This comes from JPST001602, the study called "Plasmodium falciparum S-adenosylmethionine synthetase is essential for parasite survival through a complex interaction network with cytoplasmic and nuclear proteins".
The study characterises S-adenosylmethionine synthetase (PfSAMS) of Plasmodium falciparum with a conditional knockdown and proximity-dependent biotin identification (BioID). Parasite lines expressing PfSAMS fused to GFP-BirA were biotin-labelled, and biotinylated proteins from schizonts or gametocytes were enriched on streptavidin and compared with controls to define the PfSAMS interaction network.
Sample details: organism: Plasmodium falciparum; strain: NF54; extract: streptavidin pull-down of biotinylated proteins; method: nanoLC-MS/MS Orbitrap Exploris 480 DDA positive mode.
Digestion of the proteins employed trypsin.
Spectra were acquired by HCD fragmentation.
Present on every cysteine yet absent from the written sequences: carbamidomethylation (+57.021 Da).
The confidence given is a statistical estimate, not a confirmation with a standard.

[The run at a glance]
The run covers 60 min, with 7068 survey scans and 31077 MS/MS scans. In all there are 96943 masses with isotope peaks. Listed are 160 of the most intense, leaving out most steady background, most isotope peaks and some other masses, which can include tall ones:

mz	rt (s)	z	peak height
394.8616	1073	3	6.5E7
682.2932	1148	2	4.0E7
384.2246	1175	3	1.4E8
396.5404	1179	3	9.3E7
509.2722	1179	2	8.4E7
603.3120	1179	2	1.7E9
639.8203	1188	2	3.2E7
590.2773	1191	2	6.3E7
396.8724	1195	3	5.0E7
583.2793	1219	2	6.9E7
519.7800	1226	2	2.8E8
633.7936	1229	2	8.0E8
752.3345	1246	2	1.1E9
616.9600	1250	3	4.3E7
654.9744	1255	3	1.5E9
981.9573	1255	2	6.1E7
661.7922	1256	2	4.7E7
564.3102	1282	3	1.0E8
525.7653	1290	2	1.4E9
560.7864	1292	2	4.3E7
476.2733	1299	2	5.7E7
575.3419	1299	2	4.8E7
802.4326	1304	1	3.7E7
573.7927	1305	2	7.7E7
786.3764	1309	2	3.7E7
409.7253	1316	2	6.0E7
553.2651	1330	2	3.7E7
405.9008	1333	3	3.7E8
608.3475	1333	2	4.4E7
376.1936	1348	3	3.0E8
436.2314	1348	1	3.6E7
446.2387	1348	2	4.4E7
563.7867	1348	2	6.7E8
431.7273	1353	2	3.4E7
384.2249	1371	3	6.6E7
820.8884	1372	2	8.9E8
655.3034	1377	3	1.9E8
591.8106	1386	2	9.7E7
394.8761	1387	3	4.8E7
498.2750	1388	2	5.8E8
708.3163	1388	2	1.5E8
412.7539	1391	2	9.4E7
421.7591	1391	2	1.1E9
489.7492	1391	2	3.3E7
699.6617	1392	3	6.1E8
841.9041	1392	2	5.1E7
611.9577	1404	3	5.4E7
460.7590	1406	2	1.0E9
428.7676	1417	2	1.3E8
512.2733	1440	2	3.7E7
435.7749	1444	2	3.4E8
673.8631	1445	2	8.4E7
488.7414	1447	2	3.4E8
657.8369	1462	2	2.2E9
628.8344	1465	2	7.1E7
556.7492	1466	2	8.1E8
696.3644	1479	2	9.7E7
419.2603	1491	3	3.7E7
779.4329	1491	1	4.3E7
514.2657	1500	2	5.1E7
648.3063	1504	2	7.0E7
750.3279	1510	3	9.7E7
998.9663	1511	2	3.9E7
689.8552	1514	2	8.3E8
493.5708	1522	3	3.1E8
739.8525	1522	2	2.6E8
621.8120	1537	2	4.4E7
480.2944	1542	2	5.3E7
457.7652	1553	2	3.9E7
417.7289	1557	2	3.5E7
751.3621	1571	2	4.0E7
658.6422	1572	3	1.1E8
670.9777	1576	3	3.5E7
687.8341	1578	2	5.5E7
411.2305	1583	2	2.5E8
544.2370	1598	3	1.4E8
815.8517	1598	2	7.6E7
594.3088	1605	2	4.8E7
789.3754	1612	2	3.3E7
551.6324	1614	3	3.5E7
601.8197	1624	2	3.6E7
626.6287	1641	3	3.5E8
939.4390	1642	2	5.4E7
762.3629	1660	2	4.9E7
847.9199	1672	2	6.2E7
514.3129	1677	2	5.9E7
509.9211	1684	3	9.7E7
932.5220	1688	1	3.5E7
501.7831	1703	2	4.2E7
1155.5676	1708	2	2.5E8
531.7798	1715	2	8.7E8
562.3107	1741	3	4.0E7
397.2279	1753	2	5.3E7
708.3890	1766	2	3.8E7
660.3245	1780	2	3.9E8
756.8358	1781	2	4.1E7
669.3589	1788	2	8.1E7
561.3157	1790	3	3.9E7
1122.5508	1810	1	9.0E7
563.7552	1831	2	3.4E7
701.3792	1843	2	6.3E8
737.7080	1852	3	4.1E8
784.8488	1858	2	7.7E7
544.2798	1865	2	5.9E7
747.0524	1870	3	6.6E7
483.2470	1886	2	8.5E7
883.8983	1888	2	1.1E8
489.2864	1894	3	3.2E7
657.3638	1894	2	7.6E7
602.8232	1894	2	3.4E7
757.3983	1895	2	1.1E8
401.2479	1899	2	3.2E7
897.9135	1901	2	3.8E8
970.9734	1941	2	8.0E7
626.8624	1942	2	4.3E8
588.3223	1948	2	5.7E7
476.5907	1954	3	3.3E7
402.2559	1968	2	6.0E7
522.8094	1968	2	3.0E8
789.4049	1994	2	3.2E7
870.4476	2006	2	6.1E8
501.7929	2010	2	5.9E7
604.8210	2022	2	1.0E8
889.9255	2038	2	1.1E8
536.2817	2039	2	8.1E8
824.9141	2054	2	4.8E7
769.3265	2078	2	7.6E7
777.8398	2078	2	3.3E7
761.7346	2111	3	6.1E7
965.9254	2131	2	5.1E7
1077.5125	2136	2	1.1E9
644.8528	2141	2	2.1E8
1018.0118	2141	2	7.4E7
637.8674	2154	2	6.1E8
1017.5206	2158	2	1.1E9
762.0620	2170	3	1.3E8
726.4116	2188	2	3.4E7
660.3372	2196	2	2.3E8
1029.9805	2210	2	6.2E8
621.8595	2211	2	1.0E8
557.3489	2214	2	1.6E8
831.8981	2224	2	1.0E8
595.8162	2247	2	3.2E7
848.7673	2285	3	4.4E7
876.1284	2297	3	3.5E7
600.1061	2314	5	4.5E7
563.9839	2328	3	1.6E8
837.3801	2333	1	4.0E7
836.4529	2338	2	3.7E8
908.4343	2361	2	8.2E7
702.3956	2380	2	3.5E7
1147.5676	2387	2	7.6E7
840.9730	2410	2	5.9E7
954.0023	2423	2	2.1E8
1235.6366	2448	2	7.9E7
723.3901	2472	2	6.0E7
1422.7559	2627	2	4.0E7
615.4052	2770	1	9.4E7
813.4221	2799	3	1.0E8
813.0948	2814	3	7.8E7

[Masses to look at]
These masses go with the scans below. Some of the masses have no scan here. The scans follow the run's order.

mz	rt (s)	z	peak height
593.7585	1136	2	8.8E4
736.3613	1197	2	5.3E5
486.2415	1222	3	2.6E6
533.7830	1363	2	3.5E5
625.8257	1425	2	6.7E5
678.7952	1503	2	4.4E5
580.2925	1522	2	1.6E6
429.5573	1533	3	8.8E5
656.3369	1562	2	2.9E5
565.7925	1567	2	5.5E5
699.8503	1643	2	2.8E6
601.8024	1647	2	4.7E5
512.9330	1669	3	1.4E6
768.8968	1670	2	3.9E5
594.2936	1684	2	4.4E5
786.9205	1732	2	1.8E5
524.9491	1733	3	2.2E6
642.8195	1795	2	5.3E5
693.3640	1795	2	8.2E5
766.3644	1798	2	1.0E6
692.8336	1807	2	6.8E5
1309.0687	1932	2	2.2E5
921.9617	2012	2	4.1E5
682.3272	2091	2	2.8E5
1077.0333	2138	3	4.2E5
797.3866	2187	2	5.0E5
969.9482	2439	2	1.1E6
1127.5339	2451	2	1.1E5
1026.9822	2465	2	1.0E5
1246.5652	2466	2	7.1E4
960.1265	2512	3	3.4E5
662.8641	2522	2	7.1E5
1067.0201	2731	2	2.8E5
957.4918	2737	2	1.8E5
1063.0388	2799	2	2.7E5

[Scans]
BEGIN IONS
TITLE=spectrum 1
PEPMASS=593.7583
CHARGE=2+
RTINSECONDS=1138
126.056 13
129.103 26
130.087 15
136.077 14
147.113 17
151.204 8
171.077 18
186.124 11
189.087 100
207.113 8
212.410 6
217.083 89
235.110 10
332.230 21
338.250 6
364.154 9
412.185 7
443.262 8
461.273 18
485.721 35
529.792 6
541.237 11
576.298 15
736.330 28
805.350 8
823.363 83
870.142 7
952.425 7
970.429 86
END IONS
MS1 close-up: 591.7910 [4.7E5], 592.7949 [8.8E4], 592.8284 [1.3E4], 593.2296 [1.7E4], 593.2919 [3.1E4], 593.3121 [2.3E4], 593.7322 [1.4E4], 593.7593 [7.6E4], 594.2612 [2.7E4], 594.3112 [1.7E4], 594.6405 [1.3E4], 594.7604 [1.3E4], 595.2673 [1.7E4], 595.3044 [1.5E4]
Fragment ions:
129.10 → y1-H2O
130.09 → y1-NH3
147.11 → y1
186.12 → GK internal
189.09 → a2
207.11 → FS-CO internal
217.08 → b2
235.11 → FS internal
332.23 → y3
364.15 → b3
412.19 → y7++
443.26 → y4-H2O
461.27 → y4
485.72 → y8++
541.24 → y9-H2O++
576.30 → y5
736.33 → y6
805.35 → y7-H2O
823.36 → y7
952.43 → y8-H2O
970.43 → y8
Peptide: SEFSCDEGKK
P(correct): 0.99

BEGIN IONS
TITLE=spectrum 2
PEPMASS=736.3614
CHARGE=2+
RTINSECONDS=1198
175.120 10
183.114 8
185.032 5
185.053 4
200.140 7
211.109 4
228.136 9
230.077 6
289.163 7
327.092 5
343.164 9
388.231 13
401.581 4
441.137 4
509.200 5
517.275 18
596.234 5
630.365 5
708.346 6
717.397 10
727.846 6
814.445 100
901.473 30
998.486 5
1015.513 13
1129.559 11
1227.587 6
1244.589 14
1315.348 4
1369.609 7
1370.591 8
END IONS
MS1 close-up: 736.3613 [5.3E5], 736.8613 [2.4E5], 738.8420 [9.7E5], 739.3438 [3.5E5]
Fragment ions:
175.12 → y1
200.14 → a2
211.11 → b2-NH3
228.14 → b2
230.08 → ND internal
289.16 → y2
343.16 → b3
388.23 → y3
517.28 → y4
630.37 → y5
717.40 → y6
727.85 → parent-NH3++
814.45 → y7
901.47 → y8
998.49 → y9-NH3
1015.51 → y9
1129.56 → y10
1244.59 → y11
Peptide: LNDNNSPSIEVNR
P(correct): 0.99

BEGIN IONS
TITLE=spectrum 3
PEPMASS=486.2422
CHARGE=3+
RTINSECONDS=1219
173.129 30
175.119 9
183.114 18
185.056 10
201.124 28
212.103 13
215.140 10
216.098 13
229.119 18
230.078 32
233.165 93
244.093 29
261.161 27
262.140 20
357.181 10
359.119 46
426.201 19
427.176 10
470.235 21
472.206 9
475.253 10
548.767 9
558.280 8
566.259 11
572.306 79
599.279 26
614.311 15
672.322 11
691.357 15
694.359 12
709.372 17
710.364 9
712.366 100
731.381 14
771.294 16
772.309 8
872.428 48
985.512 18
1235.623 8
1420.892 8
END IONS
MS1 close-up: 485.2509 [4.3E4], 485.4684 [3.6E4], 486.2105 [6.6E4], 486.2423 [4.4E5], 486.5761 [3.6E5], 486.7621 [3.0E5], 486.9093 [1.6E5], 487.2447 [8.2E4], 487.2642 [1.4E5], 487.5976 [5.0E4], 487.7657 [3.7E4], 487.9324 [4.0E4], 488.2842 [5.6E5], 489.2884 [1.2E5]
Fragment ions:
201.12 → a2
229.12 → b2
262.14 → y2
357.18 → NEI internal
359.12 → DNE internal
426.20 → PNVD internal
472.21 → b4
475.25 → y4
572.31 → y5
672.32 → y11++
691.36 → y6-H2O
709.37 → y6
872.43 → y7
985.51 → y8
Peptide: IDNEIYHPNVDK
P(correct): 0.99

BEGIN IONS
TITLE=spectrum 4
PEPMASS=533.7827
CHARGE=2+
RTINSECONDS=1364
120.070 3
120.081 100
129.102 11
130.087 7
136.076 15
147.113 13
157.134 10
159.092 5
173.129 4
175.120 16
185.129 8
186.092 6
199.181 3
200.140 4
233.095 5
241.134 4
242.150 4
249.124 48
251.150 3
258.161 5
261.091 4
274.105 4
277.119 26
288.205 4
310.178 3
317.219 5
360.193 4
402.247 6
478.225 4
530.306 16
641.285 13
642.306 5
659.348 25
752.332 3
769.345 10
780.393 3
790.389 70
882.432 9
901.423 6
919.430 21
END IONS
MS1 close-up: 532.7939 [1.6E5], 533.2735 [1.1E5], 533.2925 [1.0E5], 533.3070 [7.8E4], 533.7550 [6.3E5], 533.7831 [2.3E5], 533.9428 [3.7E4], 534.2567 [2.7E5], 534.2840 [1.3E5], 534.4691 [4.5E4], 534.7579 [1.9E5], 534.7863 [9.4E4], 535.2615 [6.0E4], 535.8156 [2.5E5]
Fragment ions:
136.08 → Imm-Y
157.13 → a2
175.12 → y1
185.13 → b2
478.23 → y4
641.29 → y5
659.35 → b6-NH3
752.33 → y6-NH3
769.35 → y6
882.43 → y7
Peptide: ALLQYSTDR
P(correct): 0.99

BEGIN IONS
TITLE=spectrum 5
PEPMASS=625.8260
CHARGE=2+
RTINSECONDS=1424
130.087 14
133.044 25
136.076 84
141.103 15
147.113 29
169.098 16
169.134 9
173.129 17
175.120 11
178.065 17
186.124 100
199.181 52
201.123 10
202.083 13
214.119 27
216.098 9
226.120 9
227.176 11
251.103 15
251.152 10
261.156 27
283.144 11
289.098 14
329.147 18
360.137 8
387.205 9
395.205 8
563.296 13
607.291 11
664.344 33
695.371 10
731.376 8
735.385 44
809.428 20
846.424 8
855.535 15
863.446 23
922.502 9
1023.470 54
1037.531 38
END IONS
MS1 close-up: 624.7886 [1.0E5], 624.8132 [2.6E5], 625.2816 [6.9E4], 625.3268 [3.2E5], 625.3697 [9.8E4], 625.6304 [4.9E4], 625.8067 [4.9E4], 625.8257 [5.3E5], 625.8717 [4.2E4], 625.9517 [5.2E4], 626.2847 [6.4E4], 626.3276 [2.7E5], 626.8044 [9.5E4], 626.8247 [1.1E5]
Fragment ions:
130.09 → y1-NH3
136.08 → Imm-Y
147.11 → y1
186.12 → a2
214.12 → b2
251.10 → SY internal
261.16 → y2
329.15 → b3
695.37 → y6
922.50 → y8
1037.53 → y9
Peptide: NVDINASYINK
P(correct): 0.95
Further peaks fit a co-eluting peptide: LICQATGFSPR (2+, m/z 625.32): y1 175.12, b2 227.18, b3 387.21, y5 563.30, y6 664.34, y7 735.39, y8 863.45, y9 1023.47

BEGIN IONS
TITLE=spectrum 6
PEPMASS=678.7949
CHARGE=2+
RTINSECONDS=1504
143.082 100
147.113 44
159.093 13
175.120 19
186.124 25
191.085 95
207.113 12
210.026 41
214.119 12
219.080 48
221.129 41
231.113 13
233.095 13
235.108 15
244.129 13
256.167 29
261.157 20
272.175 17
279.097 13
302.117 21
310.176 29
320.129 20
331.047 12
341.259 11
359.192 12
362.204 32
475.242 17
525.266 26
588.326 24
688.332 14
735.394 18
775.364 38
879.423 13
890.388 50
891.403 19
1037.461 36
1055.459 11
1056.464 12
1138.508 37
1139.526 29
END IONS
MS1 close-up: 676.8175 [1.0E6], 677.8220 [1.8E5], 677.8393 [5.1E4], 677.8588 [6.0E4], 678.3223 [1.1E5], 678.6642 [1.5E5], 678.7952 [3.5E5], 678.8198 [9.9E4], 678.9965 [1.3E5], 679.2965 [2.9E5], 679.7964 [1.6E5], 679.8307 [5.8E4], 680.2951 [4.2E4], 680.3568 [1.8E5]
Fragment ions:
147.11 → y1
191.09 → a2
219.08 → b2
233.10 → MT internal
244.13 → y2-NH3
261.16 → y2
302.12 → b3-H2O
320.13 → b3
362.20 → y3
525.27 → y4
688.33 → y5
775.36 → y6
890.39 → y7
1037.46 → y8
1138.51 → y9
Peptide: SMTFDSYYTNK
P(correct): 0.99

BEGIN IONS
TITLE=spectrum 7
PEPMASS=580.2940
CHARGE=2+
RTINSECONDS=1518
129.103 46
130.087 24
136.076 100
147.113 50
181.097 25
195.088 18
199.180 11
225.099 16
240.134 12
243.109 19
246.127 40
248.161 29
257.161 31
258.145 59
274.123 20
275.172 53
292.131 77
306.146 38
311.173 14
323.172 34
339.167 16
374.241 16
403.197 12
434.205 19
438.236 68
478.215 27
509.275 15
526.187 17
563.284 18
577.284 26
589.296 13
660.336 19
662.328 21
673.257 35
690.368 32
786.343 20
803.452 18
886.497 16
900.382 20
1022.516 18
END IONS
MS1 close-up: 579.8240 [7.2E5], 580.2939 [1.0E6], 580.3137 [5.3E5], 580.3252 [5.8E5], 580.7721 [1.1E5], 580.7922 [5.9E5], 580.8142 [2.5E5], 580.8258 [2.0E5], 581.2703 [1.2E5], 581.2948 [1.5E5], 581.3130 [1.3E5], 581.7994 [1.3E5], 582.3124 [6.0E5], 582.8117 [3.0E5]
Fragment ions:
129.10 → y1-H2O
130.09 → y1-NH3
147.11 → y1
195.09 → b2
374.24 → y3
526.19 → b5
673.26 → b6
786.34 → b7
900.38 → b8
1022.52 → y9
Peptide: HGDTDFINLK
P(correct): 0.99
Further peaks fit a co-eluting peptide: QNIIIVDDTK (2+, m/z 579.82): b2 243.11, y2 248.16, y4 478.22, y5 577.28, y6 690.37, y7 803.45

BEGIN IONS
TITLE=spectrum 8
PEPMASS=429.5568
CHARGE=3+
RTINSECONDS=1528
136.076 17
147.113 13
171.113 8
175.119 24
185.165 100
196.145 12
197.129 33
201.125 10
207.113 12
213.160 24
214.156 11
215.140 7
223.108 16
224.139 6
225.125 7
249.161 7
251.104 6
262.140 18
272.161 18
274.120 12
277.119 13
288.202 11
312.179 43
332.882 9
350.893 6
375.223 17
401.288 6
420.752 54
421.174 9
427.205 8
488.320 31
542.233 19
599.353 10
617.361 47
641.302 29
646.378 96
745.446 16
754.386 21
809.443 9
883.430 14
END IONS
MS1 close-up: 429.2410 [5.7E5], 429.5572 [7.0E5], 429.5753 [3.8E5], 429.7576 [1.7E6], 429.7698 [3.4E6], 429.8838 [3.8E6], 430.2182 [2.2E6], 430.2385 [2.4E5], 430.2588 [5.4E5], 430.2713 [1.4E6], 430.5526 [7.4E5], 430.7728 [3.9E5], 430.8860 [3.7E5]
Fragment ions:
136.08 → Imm-Y
147.11 → y1
201.13 → b2
262.14 → y2
375.22 → y3
809.44 → y7
Peptide: VTYNVTSFIDK
P(correct): 0.50
Next best: something else, 0.50

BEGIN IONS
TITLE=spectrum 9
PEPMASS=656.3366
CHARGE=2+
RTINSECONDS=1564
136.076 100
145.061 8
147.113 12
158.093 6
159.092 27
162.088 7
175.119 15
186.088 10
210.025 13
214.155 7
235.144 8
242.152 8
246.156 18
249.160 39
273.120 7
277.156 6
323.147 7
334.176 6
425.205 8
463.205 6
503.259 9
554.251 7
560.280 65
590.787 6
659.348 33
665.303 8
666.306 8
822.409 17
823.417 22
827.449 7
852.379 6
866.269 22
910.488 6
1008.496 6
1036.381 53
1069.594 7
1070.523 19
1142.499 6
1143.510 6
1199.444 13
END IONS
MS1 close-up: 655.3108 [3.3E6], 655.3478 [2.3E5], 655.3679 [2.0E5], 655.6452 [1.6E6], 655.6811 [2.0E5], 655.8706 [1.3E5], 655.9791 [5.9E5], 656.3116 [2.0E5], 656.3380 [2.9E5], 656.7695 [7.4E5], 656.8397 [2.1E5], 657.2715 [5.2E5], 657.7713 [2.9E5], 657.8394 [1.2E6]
Fragment ions:
136.08 → Imm-Y
147.11 → y1
214.16 → a2
242.15 → b2
590.79 → y10-H2O++
910.49 → y8
1070.52 → y9
Peptide: IQCYDTLTGIK
P(correct): 0.90
Further peaks fit a co-eluting peptide: NAHSATTWSGQYVGGAEAR (3+, m/z 654.97): y1 175.12, b2 186.09, y2 246.16, b3 323.15, y5 503.26, y6 560.28, y7 659.35, y8 822.41

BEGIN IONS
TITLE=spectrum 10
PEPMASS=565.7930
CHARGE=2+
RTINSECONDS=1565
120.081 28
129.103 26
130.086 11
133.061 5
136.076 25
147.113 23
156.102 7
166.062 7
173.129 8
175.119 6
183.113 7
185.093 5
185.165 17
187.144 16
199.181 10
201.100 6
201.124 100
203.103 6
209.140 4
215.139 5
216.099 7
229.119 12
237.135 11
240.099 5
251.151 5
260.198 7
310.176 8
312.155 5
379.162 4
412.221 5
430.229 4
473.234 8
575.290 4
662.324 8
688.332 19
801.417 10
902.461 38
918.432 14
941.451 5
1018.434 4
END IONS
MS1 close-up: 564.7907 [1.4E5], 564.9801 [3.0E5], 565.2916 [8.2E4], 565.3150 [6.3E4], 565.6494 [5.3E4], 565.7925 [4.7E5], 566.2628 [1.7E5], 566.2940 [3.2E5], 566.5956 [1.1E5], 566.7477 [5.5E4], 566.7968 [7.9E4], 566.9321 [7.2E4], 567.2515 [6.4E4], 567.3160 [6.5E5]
Fragment ions:
129.10 → y1-H2O
130.09 → y1-NH3
136.08 → Imm-Y
147.11 → y1
187.14 → IT-CO internal
201.12 → a2
215.14 → IT internal
216.10 → NT internal
229.12 → b2
310.18 → y2
312.16 → b3-H2O
379.16 → NTY internal
430.23 → TINT internal
688.33 → y5
801.42 → y6
902.46 → y7
Peptide: DITINTYYK
P(correct): 0.99

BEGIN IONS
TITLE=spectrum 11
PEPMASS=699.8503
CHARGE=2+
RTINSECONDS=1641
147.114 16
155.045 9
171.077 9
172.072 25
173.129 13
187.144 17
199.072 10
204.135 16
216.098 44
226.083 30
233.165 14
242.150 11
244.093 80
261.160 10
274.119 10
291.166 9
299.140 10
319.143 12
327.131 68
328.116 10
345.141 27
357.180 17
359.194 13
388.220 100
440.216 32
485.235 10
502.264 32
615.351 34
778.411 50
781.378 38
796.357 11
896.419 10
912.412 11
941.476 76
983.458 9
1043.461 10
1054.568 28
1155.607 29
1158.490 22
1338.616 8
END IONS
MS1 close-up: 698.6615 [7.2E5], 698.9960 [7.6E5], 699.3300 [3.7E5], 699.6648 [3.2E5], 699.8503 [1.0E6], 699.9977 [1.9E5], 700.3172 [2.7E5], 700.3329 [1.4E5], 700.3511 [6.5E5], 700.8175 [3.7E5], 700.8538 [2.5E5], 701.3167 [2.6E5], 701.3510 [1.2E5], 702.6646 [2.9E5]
Fragment ions:
147.11 → y1
204.14 → y2
216.10 → a2
226.08 → b2-H2O
244.09 → b2
291.17 → y3
327.13 → b3-H2O
328.12 → b3-NH3
345.14 → b3
388.22 → y4
440.22 → b4-H2O
485.24 → y5-NH3
502.26 → y5
615.35 → y6
778.41 → y7
941.48 → y8
1054.57 → y9
1155.61 → y10
Peptide: NETLYYLNPSGK
P(correct): 0.99

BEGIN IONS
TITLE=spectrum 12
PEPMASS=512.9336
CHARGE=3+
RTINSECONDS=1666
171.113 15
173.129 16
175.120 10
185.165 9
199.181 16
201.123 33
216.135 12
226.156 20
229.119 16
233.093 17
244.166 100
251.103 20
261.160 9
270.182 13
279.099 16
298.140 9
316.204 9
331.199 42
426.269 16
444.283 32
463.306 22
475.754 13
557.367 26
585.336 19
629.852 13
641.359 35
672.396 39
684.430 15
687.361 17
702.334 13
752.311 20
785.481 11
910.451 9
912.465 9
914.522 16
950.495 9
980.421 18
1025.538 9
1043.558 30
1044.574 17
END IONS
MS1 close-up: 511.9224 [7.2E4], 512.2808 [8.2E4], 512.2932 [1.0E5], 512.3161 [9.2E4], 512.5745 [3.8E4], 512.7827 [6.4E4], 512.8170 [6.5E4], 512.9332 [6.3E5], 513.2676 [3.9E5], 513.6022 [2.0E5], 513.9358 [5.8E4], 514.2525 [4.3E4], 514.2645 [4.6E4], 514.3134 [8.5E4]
Fragment ions:
173.13 → LS-CO internal
201.12 → LS internal
216.14 → SK internal
226.16 → y2-H2O
229.12 → LD internal
244.17 → y2
251.10 → a2
270.18 → y5-H2O++
279.10 → b2
331.20 → y3
426.27 → y4-H2O
444.28 → y4
557.37 → y5
629.85 → y11++
672.40 → y6
687.36 → y12++
752.31 → b6
785.48 → y7
914.52 → y8
980.42 → b8
1043.56 → y9
Peptide: YDSKEELDILSPK
P(correct): 0.99

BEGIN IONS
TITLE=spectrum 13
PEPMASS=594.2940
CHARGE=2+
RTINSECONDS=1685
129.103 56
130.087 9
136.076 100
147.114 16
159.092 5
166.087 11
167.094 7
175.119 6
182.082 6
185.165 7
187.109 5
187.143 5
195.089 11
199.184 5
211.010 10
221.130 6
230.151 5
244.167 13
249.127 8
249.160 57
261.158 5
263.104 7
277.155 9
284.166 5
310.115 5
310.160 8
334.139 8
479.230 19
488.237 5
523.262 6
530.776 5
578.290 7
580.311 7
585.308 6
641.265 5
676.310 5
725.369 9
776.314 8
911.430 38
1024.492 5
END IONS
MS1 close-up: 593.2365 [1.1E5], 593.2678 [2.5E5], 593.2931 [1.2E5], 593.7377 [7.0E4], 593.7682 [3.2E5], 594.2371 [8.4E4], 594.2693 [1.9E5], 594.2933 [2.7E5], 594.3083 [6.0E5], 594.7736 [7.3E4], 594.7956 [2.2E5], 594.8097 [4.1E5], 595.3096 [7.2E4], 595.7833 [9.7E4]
Fragment ions:
129.10 → y1-H2O
130.09 → y1-NH3
136.08 → Imm-Y
147.11 → y1
187.11 → VS internal
249.16 → a2
261.16 → y2
277.16 → b2
334.14 → GEF internal
479.23 → y4
578.29 → y5
725.37 → y6
911.43 → y8
Peptide: YIGEFVSMNK
P(correct): 0.99

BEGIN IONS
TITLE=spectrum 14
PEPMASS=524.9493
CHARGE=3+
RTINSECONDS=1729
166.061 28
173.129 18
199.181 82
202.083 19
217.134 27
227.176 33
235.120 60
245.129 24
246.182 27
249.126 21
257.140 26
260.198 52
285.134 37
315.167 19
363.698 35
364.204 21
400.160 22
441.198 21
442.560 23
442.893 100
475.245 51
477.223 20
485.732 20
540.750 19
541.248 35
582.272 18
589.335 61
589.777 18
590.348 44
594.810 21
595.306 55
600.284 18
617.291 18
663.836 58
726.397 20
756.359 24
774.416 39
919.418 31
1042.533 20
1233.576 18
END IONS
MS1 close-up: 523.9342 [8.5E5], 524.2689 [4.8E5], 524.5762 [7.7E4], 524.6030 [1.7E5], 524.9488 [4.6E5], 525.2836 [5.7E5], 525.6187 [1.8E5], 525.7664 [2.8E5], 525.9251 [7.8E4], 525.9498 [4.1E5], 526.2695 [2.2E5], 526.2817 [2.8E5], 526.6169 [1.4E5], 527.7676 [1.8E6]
Fragment ions:
199.18 → a2
227.18 → b2
260.20 → y2
617.29 → y10++
756.36 → y6
919.42 → y7
1233.58 → y10
Peptide: ILISNIYHEDDLK
P(correct): 0.90

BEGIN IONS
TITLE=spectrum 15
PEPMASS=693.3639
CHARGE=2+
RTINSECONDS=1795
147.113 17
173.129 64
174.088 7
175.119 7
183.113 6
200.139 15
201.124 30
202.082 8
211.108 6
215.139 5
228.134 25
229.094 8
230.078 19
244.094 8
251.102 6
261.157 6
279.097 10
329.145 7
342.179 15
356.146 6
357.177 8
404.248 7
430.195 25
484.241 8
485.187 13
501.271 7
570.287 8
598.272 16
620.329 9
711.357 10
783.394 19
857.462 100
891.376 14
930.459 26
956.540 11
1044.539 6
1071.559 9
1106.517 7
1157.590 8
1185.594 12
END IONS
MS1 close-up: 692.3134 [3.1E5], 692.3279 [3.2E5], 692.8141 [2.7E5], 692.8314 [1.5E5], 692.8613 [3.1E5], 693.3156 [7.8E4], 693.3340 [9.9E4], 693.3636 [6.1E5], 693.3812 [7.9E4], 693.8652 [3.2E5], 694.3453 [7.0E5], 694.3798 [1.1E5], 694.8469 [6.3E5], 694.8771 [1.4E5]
Fragment ions:
147.11 → y1
173.13 → a2
183.11 → b2-H2O
200.14 → LN-CO internal
201.12 → b2
202.08 → ND-CO internal
228.13 → LN internal
230.08 → ND internal
329.15 → NDV internal
356.15 → PEE internal
430.20 → b4
485.19 → PEEE internal
598.27 → PEEEL internal
711.36 → PEEELL internal
857.46 → y7
956.54 → y8
1071.56 → y9
1185.59 → y10
Peptide: SLNDVPEEELLK
P(correct): 0.90

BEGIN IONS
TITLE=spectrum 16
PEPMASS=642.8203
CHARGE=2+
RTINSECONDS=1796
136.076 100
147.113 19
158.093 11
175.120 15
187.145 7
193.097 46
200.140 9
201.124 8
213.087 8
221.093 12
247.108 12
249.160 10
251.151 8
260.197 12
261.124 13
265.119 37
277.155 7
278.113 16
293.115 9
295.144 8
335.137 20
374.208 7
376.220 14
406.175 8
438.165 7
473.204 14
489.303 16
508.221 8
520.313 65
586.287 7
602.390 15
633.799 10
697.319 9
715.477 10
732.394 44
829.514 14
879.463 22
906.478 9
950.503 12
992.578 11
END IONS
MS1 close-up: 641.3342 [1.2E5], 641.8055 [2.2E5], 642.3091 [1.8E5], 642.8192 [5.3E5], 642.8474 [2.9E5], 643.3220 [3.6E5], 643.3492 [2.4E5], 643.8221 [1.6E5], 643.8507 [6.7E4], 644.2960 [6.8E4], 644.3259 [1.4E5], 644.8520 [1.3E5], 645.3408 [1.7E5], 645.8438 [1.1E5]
Fragment ions:
136.08 → Imm-Y
147.11 → y1
193.10 → a2
213.09 → PD internal
221.09 → b2
249.16 → YI-CO internal
260.20 → y2
261.12 → PY internal
277.16 → YI internal
278.11 → YN internal
335.14 → b3
374.21 → PYI internal
406.18 → b4
473.20 → PDPY internal
520.31 → y4
586.29 → PDPYI internal
732.39 → y6
879.46 → y7
950.50 → y8
Peptide: GYNAFPDPYIK
P(correct): 0.99

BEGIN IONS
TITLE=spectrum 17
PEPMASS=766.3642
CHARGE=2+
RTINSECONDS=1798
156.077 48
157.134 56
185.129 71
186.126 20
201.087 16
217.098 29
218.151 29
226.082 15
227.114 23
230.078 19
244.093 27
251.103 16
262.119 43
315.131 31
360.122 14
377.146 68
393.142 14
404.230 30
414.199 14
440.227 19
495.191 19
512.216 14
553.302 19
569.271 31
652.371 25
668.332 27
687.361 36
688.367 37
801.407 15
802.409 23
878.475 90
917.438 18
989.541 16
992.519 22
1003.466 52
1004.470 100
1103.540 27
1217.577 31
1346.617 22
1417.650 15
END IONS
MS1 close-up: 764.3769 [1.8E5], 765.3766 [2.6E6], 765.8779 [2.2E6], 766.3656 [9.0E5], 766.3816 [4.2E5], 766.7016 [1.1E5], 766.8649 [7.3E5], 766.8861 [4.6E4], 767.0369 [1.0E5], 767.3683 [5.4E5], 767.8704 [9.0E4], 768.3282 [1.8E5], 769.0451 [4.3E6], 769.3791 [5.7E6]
Fragment ions:
156.08 → y1
227.11 → y2
262.12 → b2
360.12 → b3-NH3
377.15 → b3
393.14 → NDY internal
414.20 → ENVA internal
440.23 → y4
553.30 → PLVEN internal
569.27 → y5
652.37 → PLVENV internal
668.33 → y6
878.48 → y8
992.52 → y9
Peptide: FNDYNPLVENVAH
P(correct): 0.99

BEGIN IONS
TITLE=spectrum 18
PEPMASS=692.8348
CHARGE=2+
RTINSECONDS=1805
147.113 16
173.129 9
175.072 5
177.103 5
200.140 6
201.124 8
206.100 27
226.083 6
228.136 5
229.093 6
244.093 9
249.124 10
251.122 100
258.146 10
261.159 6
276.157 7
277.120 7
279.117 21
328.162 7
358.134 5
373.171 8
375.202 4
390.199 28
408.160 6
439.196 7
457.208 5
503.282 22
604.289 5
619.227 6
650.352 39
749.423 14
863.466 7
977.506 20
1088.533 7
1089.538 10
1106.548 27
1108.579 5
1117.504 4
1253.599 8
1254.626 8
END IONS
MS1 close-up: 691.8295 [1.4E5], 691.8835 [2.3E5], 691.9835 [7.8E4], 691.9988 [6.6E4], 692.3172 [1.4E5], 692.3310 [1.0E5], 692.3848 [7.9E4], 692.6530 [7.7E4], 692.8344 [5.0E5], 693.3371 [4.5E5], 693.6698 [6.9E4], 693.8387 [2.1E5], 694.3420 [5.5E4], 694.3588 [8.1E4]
Fragment ions:
147.11 → y1
200.14 → LN-CO internal
226.08 → EN-H2O internal
228.14 → LN internal
229.09 → NN internal
244.09 → EN internal
249.12 → FE-CO internal
251.12 → a2
258.15 → y2-H2O
261.16 → FL internal
276.16 → y2
277.12 → FE internal
279.12 → b2
328.16 → NNV internal
358.13 → ENN internal
373.17 → y3-NH3
375.20 → FLN internal
390.20 → y3
408.16 → b3
457.21 → ENNV internal
503.28 → y4
650.35 → y5
749.42 → y6
863.47 → y7
977.51 → y8
1088.53 → y9-H2O
1089.54 → y9-H2O M+1
1106.55 → y9
Peptide: MFENNVFLNEK
P(correct): 0.99

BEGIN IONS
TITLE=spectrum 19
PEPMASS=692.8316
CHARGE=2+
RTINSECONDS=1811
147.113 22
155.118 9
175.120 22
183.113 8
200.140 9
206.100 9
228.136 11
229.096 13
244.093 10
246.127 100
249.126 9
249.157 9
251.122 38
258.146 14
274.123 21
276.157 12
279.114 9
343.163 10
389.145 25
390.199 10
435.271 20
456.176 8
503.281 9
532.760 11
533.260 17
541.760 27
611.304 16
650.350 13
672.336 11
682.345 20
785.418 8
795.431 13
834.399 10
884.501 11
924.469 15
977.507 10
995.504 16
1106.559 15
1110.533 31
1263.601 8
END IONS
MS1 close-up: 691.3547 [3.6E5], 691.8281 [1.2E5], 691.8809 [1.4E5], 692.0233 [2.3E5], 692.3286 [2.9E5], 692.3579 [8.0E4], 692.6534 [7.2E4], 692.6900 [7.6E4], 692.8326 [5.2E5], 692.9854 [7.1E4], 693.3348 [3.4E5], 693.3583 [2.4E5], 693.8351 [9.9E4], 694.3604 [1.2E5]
Same precursor as scan 18 and at about the same time. Shared peaks include that scan's b2, y1, y2, y3, y4, y5, y8 and y9.
Fragment ions:
147.11 → y1
251.12 → a2
258.15 → y2-H2O
276.16 → y2
279.11 → b2
390.20 → y3
503.28 → y4
650.35 → y5
977.51 → y8
1106.56 → y9
Peptide: MFENNVFLNEK
P(correct): 0.99

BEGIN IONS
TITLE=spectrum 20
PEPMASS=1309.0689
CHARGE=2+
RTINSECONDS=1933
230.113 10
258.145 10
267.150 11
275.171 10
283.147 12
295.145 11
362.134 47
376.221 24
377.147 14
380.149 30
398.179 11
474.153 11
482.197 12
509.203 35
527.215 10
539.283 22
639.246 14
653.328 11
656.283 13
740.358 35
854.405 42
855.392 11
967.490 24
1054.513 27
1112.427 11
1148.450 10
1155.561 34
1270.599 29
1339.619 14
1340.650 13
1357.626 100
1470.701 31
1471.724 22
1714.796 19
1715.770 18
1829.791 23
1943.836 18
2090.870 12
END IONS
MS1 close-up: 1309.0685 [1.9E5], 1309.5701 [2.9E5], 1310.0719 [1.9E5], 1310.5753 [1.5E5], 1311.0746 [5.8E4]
Fragment ions:
230.11 → TQ internal
258.15 → y2-NH3
267.15 → FF-CO internal
275.17 → y2
295.15 → FF internal
362.13 → b3-H2O
376.22 → y3
377.15 → FND internal
380.15 → b3
509.20 → b4-H2O
527.22 → b4
539.28 → y4
653.33 → y5
656.28 → b5-H2O
740.36 → y6
854.41 → y7
967.49 → y8
1054.51 → y9
1155.56 → y10
1270.60 → y11
1339.62 → y12-H2O
1357.63 → y12
1470.70 → y13
1714.80 → y15
1829.79 → y16
1943.84 → y17
Peptide: ESYFFNDDEISDTSLNSNYTQK
P(correct): 0.99

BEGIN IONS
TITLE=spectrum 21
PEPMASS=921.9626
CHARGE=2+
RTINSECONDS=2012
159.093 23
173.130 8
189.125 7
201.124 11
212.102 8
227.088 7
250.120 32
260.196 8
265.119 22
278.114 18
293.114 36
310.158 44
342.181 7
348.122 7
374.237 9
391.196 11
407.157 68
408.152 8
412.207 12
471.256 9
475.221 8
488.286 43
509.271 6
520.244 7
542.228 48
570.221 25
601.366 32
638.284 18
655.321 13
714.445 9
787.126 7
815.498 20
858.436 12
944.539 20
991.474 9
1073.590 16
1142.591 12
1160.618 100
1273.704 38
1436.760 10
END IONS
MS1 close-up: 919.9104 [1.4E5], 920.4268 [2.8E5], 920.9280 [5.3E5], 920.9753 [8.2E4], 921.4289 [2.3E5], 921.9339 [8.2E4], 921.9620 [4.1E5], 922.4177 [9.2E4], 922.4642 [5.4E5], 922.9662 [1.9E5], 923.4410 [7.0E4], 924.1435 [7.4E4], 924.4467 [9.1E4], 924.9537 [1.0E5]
Fragment ions:
173.13 → IS-CO internal
201.12 → IS internal
250.12 → NY-CO internal
260.20 → y2
265.12 → a2
278.11 → NY internal
293.11 → b2
374.24 → y3
391.20 → NYI internal
407.16 → b3
471.26 → y4-NH3
488.29 → y4
520.24 → ENYI internal
542.23 → a4
570.22 → b4
601.37 → y5
714.45 → y6
815.50 → y7
944.54 → y8
1073.59 → y9
1142.59 → y10-H2O
1160.62 → y10
1273.70 → y11
1436.76 → y12
Peptide: YENYISEETIINNIK
P(correct): 0.99

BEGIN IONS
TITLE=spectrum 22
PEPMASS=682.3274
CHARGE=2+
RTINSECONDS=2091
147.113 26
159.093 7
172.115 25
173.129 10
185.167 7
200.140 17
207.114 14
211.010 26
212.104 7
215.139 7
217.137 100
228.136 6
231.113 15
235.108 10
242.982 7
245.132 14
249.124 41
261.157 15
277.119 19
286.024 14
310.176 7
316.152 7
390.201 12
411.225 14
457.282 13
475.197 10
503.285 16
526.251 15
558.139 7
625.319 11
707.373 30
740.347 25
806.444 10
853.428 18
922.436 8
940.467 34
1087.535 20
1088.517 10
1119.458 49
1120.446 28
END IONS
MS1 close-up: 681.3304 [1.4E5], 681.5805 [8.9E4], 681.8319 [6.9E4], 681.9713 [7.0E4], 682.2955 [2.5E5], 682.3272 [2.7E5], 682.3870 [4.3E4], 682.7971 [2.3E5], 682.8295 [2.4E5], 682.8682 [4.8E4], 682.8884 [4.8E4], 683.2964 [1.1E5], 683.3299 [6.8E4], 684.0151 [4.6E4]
Fragment ions:
147.11 → y1
249.12 → a2
277.12 → b2
310.18 → y2
316.15 → SLD internal
411.23 → y3
526.25 → y4
625.32 → y5
740.35 → y6
853.43 → y7
940.47 → y8
1087.54 → y9
Peptide: EFFSLDVDTYK
P(correct): 0.99

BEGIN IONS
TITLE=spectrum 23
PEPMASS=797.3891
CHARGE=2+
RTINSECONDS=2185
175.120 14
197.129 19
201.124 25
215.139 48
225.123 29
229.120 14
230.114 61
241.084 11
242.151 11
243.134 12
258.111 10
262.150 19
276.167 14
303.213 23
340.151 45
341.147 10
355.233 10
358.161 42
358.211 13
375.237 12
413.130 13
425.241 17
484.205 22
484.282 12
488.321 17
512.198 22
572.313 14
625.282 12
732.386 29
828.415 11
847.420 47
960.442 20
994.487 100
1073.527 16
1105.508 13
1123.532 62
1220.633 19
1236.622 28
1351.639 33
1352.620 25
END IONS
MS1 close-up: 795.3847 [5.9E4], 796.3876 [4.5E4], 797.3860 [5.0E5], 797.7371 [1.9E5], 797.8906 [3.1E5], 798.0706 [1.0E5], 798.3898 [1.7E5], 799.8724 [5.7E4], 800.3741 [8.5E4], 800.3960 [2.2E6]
Fragment ions:
175.12 → y1
201.12 → IS internal
215.14 → a2
225.12 → b2-H2O
229.12 → LD internal
243.13 → b2
262.15 → y2
340.15 → b3-H2O
358.16 → b3
358.21 → y3-NH3
375.24 → y3
488.32 → y4
732.39 → y6
847.42 → y7
994.49 → y8
1105.51 → y9-H2O
1123.53 → y9
1236.62 → y10
1351.64 → y11
Peptide: ELDLEFDEDIISR
P(correct): 0.99
Further peaks fit a co-eluting peptide: DKDQEVLLQTFLDDASPGDKR (3+, m/z 797.40): y2 303.21, y5 572.31, b7 828.42, y9 960.44, y10 1073.53

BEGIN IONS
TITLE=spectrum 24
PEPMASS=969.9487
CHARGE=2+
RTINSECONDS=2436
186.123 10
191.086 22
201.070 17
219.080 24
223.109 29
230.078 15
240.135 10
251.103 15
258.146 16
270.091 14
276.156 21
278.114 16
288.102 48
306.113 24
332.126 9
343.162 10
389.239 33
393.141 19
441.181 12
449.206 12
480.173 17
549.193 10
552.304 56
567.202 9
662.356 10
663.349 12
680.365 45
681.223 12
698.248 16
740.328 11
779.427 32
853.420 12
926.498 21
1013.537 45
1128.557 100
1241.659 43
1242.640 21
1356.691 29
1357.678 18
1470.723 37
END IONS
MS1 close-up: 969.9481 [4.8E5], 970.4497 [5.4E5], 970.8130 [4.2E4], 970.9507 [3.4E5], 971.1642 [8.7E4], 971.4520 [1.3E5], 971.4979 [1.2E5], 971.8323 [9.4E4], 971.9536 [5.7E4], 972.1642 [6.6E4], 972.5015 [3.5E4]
Fragment ions:
191.09 → a2
201.07 → b2-H2O
219.08 → b2
223.11 → SY-CO internal
230.08 → ND internal
251.10 → SY internal
258.15 → y2-H2O
276.16 → y2
278.11 → a3
288.10 → b3-H2O
306.11 → b3
343.16 → NDI internal
389.24 → y3
393.14 → YND internal
449.21 → DSFV internal
480.17 → SYND internal
552.30 → y4
662.36 → y5-H2O
680.37 → y5
681.22 → b6-NH3
698.25 → b6
779.43 → y6
926.50 → y7
1013.54 → y8
1128.56 → y9
1241.66 → y10
1356.69 → y11
1470.72 → y12
Peptide: MSSYNDIDSFVQYLEK
P(correct): 0.99

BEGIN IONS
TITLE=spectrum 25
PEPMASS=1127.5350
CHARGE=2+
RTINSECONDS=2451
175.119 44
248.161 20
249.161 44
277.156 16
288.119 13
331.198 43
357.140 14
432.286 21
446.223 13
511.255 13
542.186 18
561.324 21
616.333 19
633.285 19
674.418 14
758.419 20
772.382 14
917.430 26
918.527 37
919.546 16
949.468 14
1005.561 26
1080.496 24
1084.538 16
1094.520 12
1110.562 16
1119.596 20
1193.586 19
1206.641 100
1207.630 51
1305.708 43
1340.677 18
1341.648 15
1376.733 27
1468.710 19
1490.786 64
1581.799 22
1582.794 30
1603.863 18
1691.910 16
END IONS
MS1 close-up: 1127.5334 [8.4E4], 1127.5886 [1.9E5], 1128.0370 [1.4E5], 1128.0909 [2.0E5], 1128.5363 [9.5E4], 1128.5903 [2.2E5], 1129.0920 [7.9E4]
Fragment ions:
331.20 → y3
446.22 → y4
542.19 → b5-H2O
616.33 → y6
917.43 → y9
1080.50 → y10
1193.59 → y11
1468.71 → y13
1581.80 → y14
1582.79 → y14 M+1
Peptide: NEDNSIIQFLYGEDGIDPSK
P(correct): 0.90

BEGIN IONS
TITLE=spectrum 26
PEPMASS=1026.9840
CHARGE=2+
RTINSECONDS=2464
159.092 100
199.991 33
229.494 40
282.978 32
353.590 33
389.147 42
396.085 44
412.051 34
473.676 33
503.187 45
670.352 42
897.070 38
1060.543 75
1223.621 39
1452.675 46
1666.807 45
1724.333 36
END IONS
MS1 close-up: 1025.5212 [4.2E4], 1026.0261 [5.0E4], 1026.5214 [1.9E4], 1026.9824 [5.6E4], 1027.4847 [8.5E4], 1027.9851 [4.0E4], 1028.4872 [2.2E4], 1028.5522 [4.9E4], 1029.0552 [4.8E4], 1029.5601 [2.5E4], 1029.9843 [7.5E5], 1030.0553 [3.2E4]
Fragment ions:
159.09 → Imm-W
389.15 → SWD internal
503.19 → b4
670.35 → y5
1060.54 → y8
1223.62 → y9
Peptide: NSWDVNNYYNIFNYVK
P(correct): 0.90

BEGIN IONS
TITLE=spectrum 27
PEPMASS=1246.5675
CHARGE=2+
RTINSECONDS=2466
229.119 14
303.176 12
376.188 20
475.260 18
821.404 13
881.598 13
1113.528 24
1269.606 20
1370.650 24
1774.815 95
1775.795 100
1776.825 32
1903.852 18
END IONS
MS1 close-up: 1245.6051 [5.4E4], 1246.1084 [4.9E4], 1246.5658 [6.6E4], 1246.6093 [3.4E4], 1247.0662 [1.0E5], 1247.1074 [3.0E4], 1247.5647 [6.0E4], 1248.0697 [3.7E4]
Fragment ions:
303.18 → y3
821.40 → y7
1113.53 → y9
1269.61 → y11
1370.65 → y12
1774.82 → y15
1903.85 → y16
Peptide: LMDTQEPCFTGVYEEFIEGAR
P(correct): 0.90

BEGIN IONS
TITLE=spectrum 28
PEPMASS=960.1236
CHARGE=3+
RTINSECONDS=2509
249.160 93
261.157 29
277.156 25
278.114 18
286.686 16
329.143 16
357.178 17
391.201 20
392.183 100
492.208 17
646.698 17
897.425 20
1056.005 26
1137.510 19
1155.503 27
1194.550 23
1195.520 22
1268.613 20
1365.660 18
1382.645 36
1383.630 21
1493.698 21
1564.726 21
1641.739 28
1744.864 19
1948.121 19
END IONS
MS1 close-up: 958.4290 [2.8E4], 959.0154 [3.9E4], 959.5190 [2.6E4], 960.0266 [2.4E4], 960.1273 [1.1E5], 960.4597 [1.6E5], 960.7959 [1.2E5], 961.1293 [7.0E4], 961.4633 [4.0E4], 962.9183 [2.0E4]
Fragment ions:
249.16 → a2
261.16 → y2
277.16 → b2
278.11 → NY internal
357.18 → INE internal
391.20 → NYI internal
392.18 → b3
492.21 → YDVN internal
897.43 → y7
1056.01 → y17++
1137.51 → y9-H2O
1155.50 → y9
1194.55 → y19++
1268.61 → y10
1382.65 → y11
1493.70 → y12-NH3
1641.74 → y13
Peptide: IYDVNYINELMQNLEESKYEENK
P(correct): 0.90

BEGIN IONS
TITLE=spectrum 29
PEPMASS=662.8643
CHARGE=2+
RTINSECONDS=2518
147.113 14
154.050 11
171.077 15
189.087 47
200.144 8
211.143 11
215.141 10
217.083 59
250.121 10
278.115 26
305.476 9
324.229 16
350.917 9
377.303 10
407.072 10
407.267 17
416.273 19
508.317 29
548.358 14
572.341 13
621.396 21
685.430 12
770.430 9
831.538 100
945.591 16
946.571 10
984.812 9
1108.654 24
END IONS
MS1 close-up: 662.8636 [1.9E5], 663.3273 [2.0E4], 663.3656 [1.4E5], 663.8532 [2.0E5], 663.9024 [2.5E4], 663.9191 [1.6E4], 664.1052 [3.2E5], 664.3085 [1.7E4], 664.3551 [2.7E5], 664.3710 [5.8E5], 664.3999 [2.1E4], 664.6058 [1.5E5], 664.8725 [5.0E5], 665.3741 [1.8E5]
Fragment ions:
147.11 → y1
189.09 → a2
211.14 → PL internal
215.14 → LT internal
217.08 → b2
250.12 → YN-CO internal
278.12 → YN internal
324.23 → PLL internal
407.27 → y3
416.27 → y7++
508.32 → y4
621.40 → y5
685.43 → PLLTFL internal
831.54 → y7
945.59 → y8
1108.65 → y9
Peptide: SEYNPLLTFLK
P(correct): 0.99

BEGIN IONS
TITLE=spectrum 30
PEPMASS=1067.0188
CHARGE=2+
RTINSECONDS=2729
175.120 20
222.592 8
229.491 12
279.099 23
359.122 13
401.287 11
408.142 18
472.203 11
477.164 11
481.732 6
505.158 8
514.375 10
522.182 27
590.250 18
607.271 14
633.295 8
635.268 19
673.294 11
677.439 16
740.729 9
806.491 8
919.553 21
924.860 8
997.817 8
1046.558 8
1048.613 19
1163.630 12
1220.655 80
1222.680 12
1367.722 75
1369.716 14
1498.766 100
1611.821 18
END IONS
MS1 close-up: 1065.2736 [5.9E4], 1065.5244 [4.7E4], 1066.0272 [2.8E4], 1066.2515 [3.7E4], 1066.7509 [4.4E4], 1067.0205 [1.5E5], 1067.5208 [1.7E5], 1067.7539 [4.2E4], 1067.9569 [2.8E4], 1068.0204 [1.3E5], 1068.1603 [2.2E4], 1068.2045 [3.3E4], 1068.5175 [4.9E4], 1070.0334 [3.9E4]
Fragment ions:
175.12 → y1
279.10 → b2
359.12 → DEN internal
401.29 → y3
408.14 → b3
472.20 → DENI internal
505.16 → b4-NH3
514.38 → y4
522.18 → b4
607.27 → a5
635.27 → b5
677.44 → y5
806.49 → y6
919.55 → y7
1048.61 → y8
1163.63 → y9
1220.66 → y10
1367.72 → y11
1498.77 → y12
1611.82 → y13
Peptide: YDENIMFGDEIEYIIIR
P(correct): 0.99

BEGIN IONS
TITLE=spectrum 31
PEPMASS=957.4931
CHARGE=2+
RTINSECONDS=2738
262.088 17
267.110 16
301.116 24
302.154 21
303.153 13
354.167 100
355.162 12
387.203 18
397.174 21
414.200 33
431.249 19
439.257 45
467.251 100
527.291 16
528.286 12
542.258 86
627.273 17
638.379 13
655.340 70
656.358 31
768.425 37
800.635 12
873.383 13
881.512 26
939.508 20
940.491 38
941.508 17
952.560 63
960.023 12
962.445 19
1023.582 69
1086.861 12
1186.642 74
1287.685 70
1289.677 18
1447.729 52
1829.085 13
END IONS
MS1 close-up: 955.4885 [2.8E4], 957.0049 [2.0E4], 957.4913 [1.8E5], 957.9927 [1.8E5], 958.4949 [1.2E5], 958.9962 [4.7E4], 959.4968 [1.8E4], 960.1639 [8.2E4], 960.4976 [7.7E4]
Fragment ions:
262.09 → CT internal
267.11 → HE internal
354.17 → b3
387.20 → LLC internal
439.26 → a4
467.25 → b4
542.26 → y4
627.27 → b5
655.34 → y5
768.43 → y6
873.38 → b7-H2O
881.51 → y7
952.56 → y8
1023.58 → y9
1186.64 → y10
1287.69 → y11
1447.73 → y12
Peptide: (pyro)-QELLCTYAALILHEEK
P(correct): 0.99

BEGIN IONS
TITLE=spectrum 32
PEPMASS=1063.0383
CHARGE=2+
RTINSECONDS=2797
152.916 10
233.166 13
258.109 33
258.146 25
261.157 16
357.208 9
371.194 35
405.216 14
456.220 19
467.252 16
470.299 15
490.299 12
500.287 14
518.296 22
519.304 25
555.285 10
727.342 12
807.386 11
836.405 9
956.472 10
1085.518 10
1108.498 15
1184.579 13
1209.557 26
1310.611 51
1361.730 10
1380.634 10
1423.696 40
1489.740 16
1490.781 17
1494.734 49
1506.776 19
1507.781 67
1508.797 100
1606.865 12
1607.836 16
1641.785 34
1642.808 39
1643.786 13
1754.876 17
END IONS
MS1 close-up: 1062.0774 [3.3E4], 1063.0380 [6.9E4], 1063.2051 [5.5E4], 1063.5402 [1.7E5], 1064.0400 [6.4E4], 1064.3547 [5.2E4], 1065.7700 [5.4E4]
Fragment ions:
258.11 → b2
371.19 → b3
467.25 → b4-NH3
807.39 → y6
1108.50 → y9
1209.56 → y10
1310.61 → y11
1423.70 → y12
1494.73 → y13
1641.79 → y14
1754.88 → y15
Peptide: QELLFALTTETAWESVMR
P(correct): 0.99

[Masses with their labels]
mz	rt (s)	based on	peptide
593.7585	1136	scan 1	SEFSCDEGKK
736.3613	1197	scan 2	LNDNNSPSIEVNR
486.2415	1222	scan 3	IDNEIYHPNVDK
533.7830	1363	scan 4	ALLQYSTDR
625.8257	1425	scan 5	NVDINASYINK
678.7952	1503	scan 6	SMTFDSYYTNK
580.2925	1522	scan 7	HGDTDFINLK
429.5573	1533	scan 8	VTYNVTSFIDK (uncertain)
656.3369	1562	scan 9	IQCYDTLTGIK
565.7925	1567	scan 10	DITINTYYK
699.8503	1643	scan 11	NETLYYLNPSGK
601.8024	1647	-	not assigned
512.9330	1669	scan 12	YDSKEELDILSPK
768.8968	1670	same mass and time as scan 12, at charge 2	YDSKEELDILSPK
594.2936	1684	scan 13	YIGEFVSMNK
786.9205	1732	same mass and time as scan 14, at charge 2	ILISNIYHEDDLK
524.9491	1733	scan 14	ILISNIYHEDDLK
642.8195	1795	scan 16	GYNAFPDPYIK
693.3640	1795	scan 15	SLNDVPEEELLK
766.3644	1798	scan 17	FNDYNPLVENVAH
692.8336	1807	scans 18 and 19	MFENNVFLNEK
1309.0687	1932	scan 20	ESYFFNDDEISDTSLNSNYTQK
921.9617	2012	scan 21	YENYISEETIINNIK
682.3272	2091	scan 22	EFFSLDVDTYK
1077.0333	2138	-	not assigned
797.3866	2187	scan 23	ELDLEFDEDIISR
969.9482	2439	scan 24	MSSYNDIDSFVQYLEK
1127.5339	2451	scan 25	NEDNSIIQFLYGEDGIDPSK
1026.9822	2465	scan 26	NSWDVNNYYNIFNYVK
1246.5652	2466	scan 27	LMDTQEPCFTGVYEEFIEGAR
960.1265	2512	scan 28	IYDVNYINELMQNLEESKYEENK
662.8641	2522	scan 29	SEYNPLLTFLK
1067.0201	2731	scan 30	YDENIMFGDEIEYIIIR
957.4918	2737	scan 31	(pyro)-QELLCTYAALILHEEK
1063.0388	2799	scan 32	QELLFALTTETAWESVMR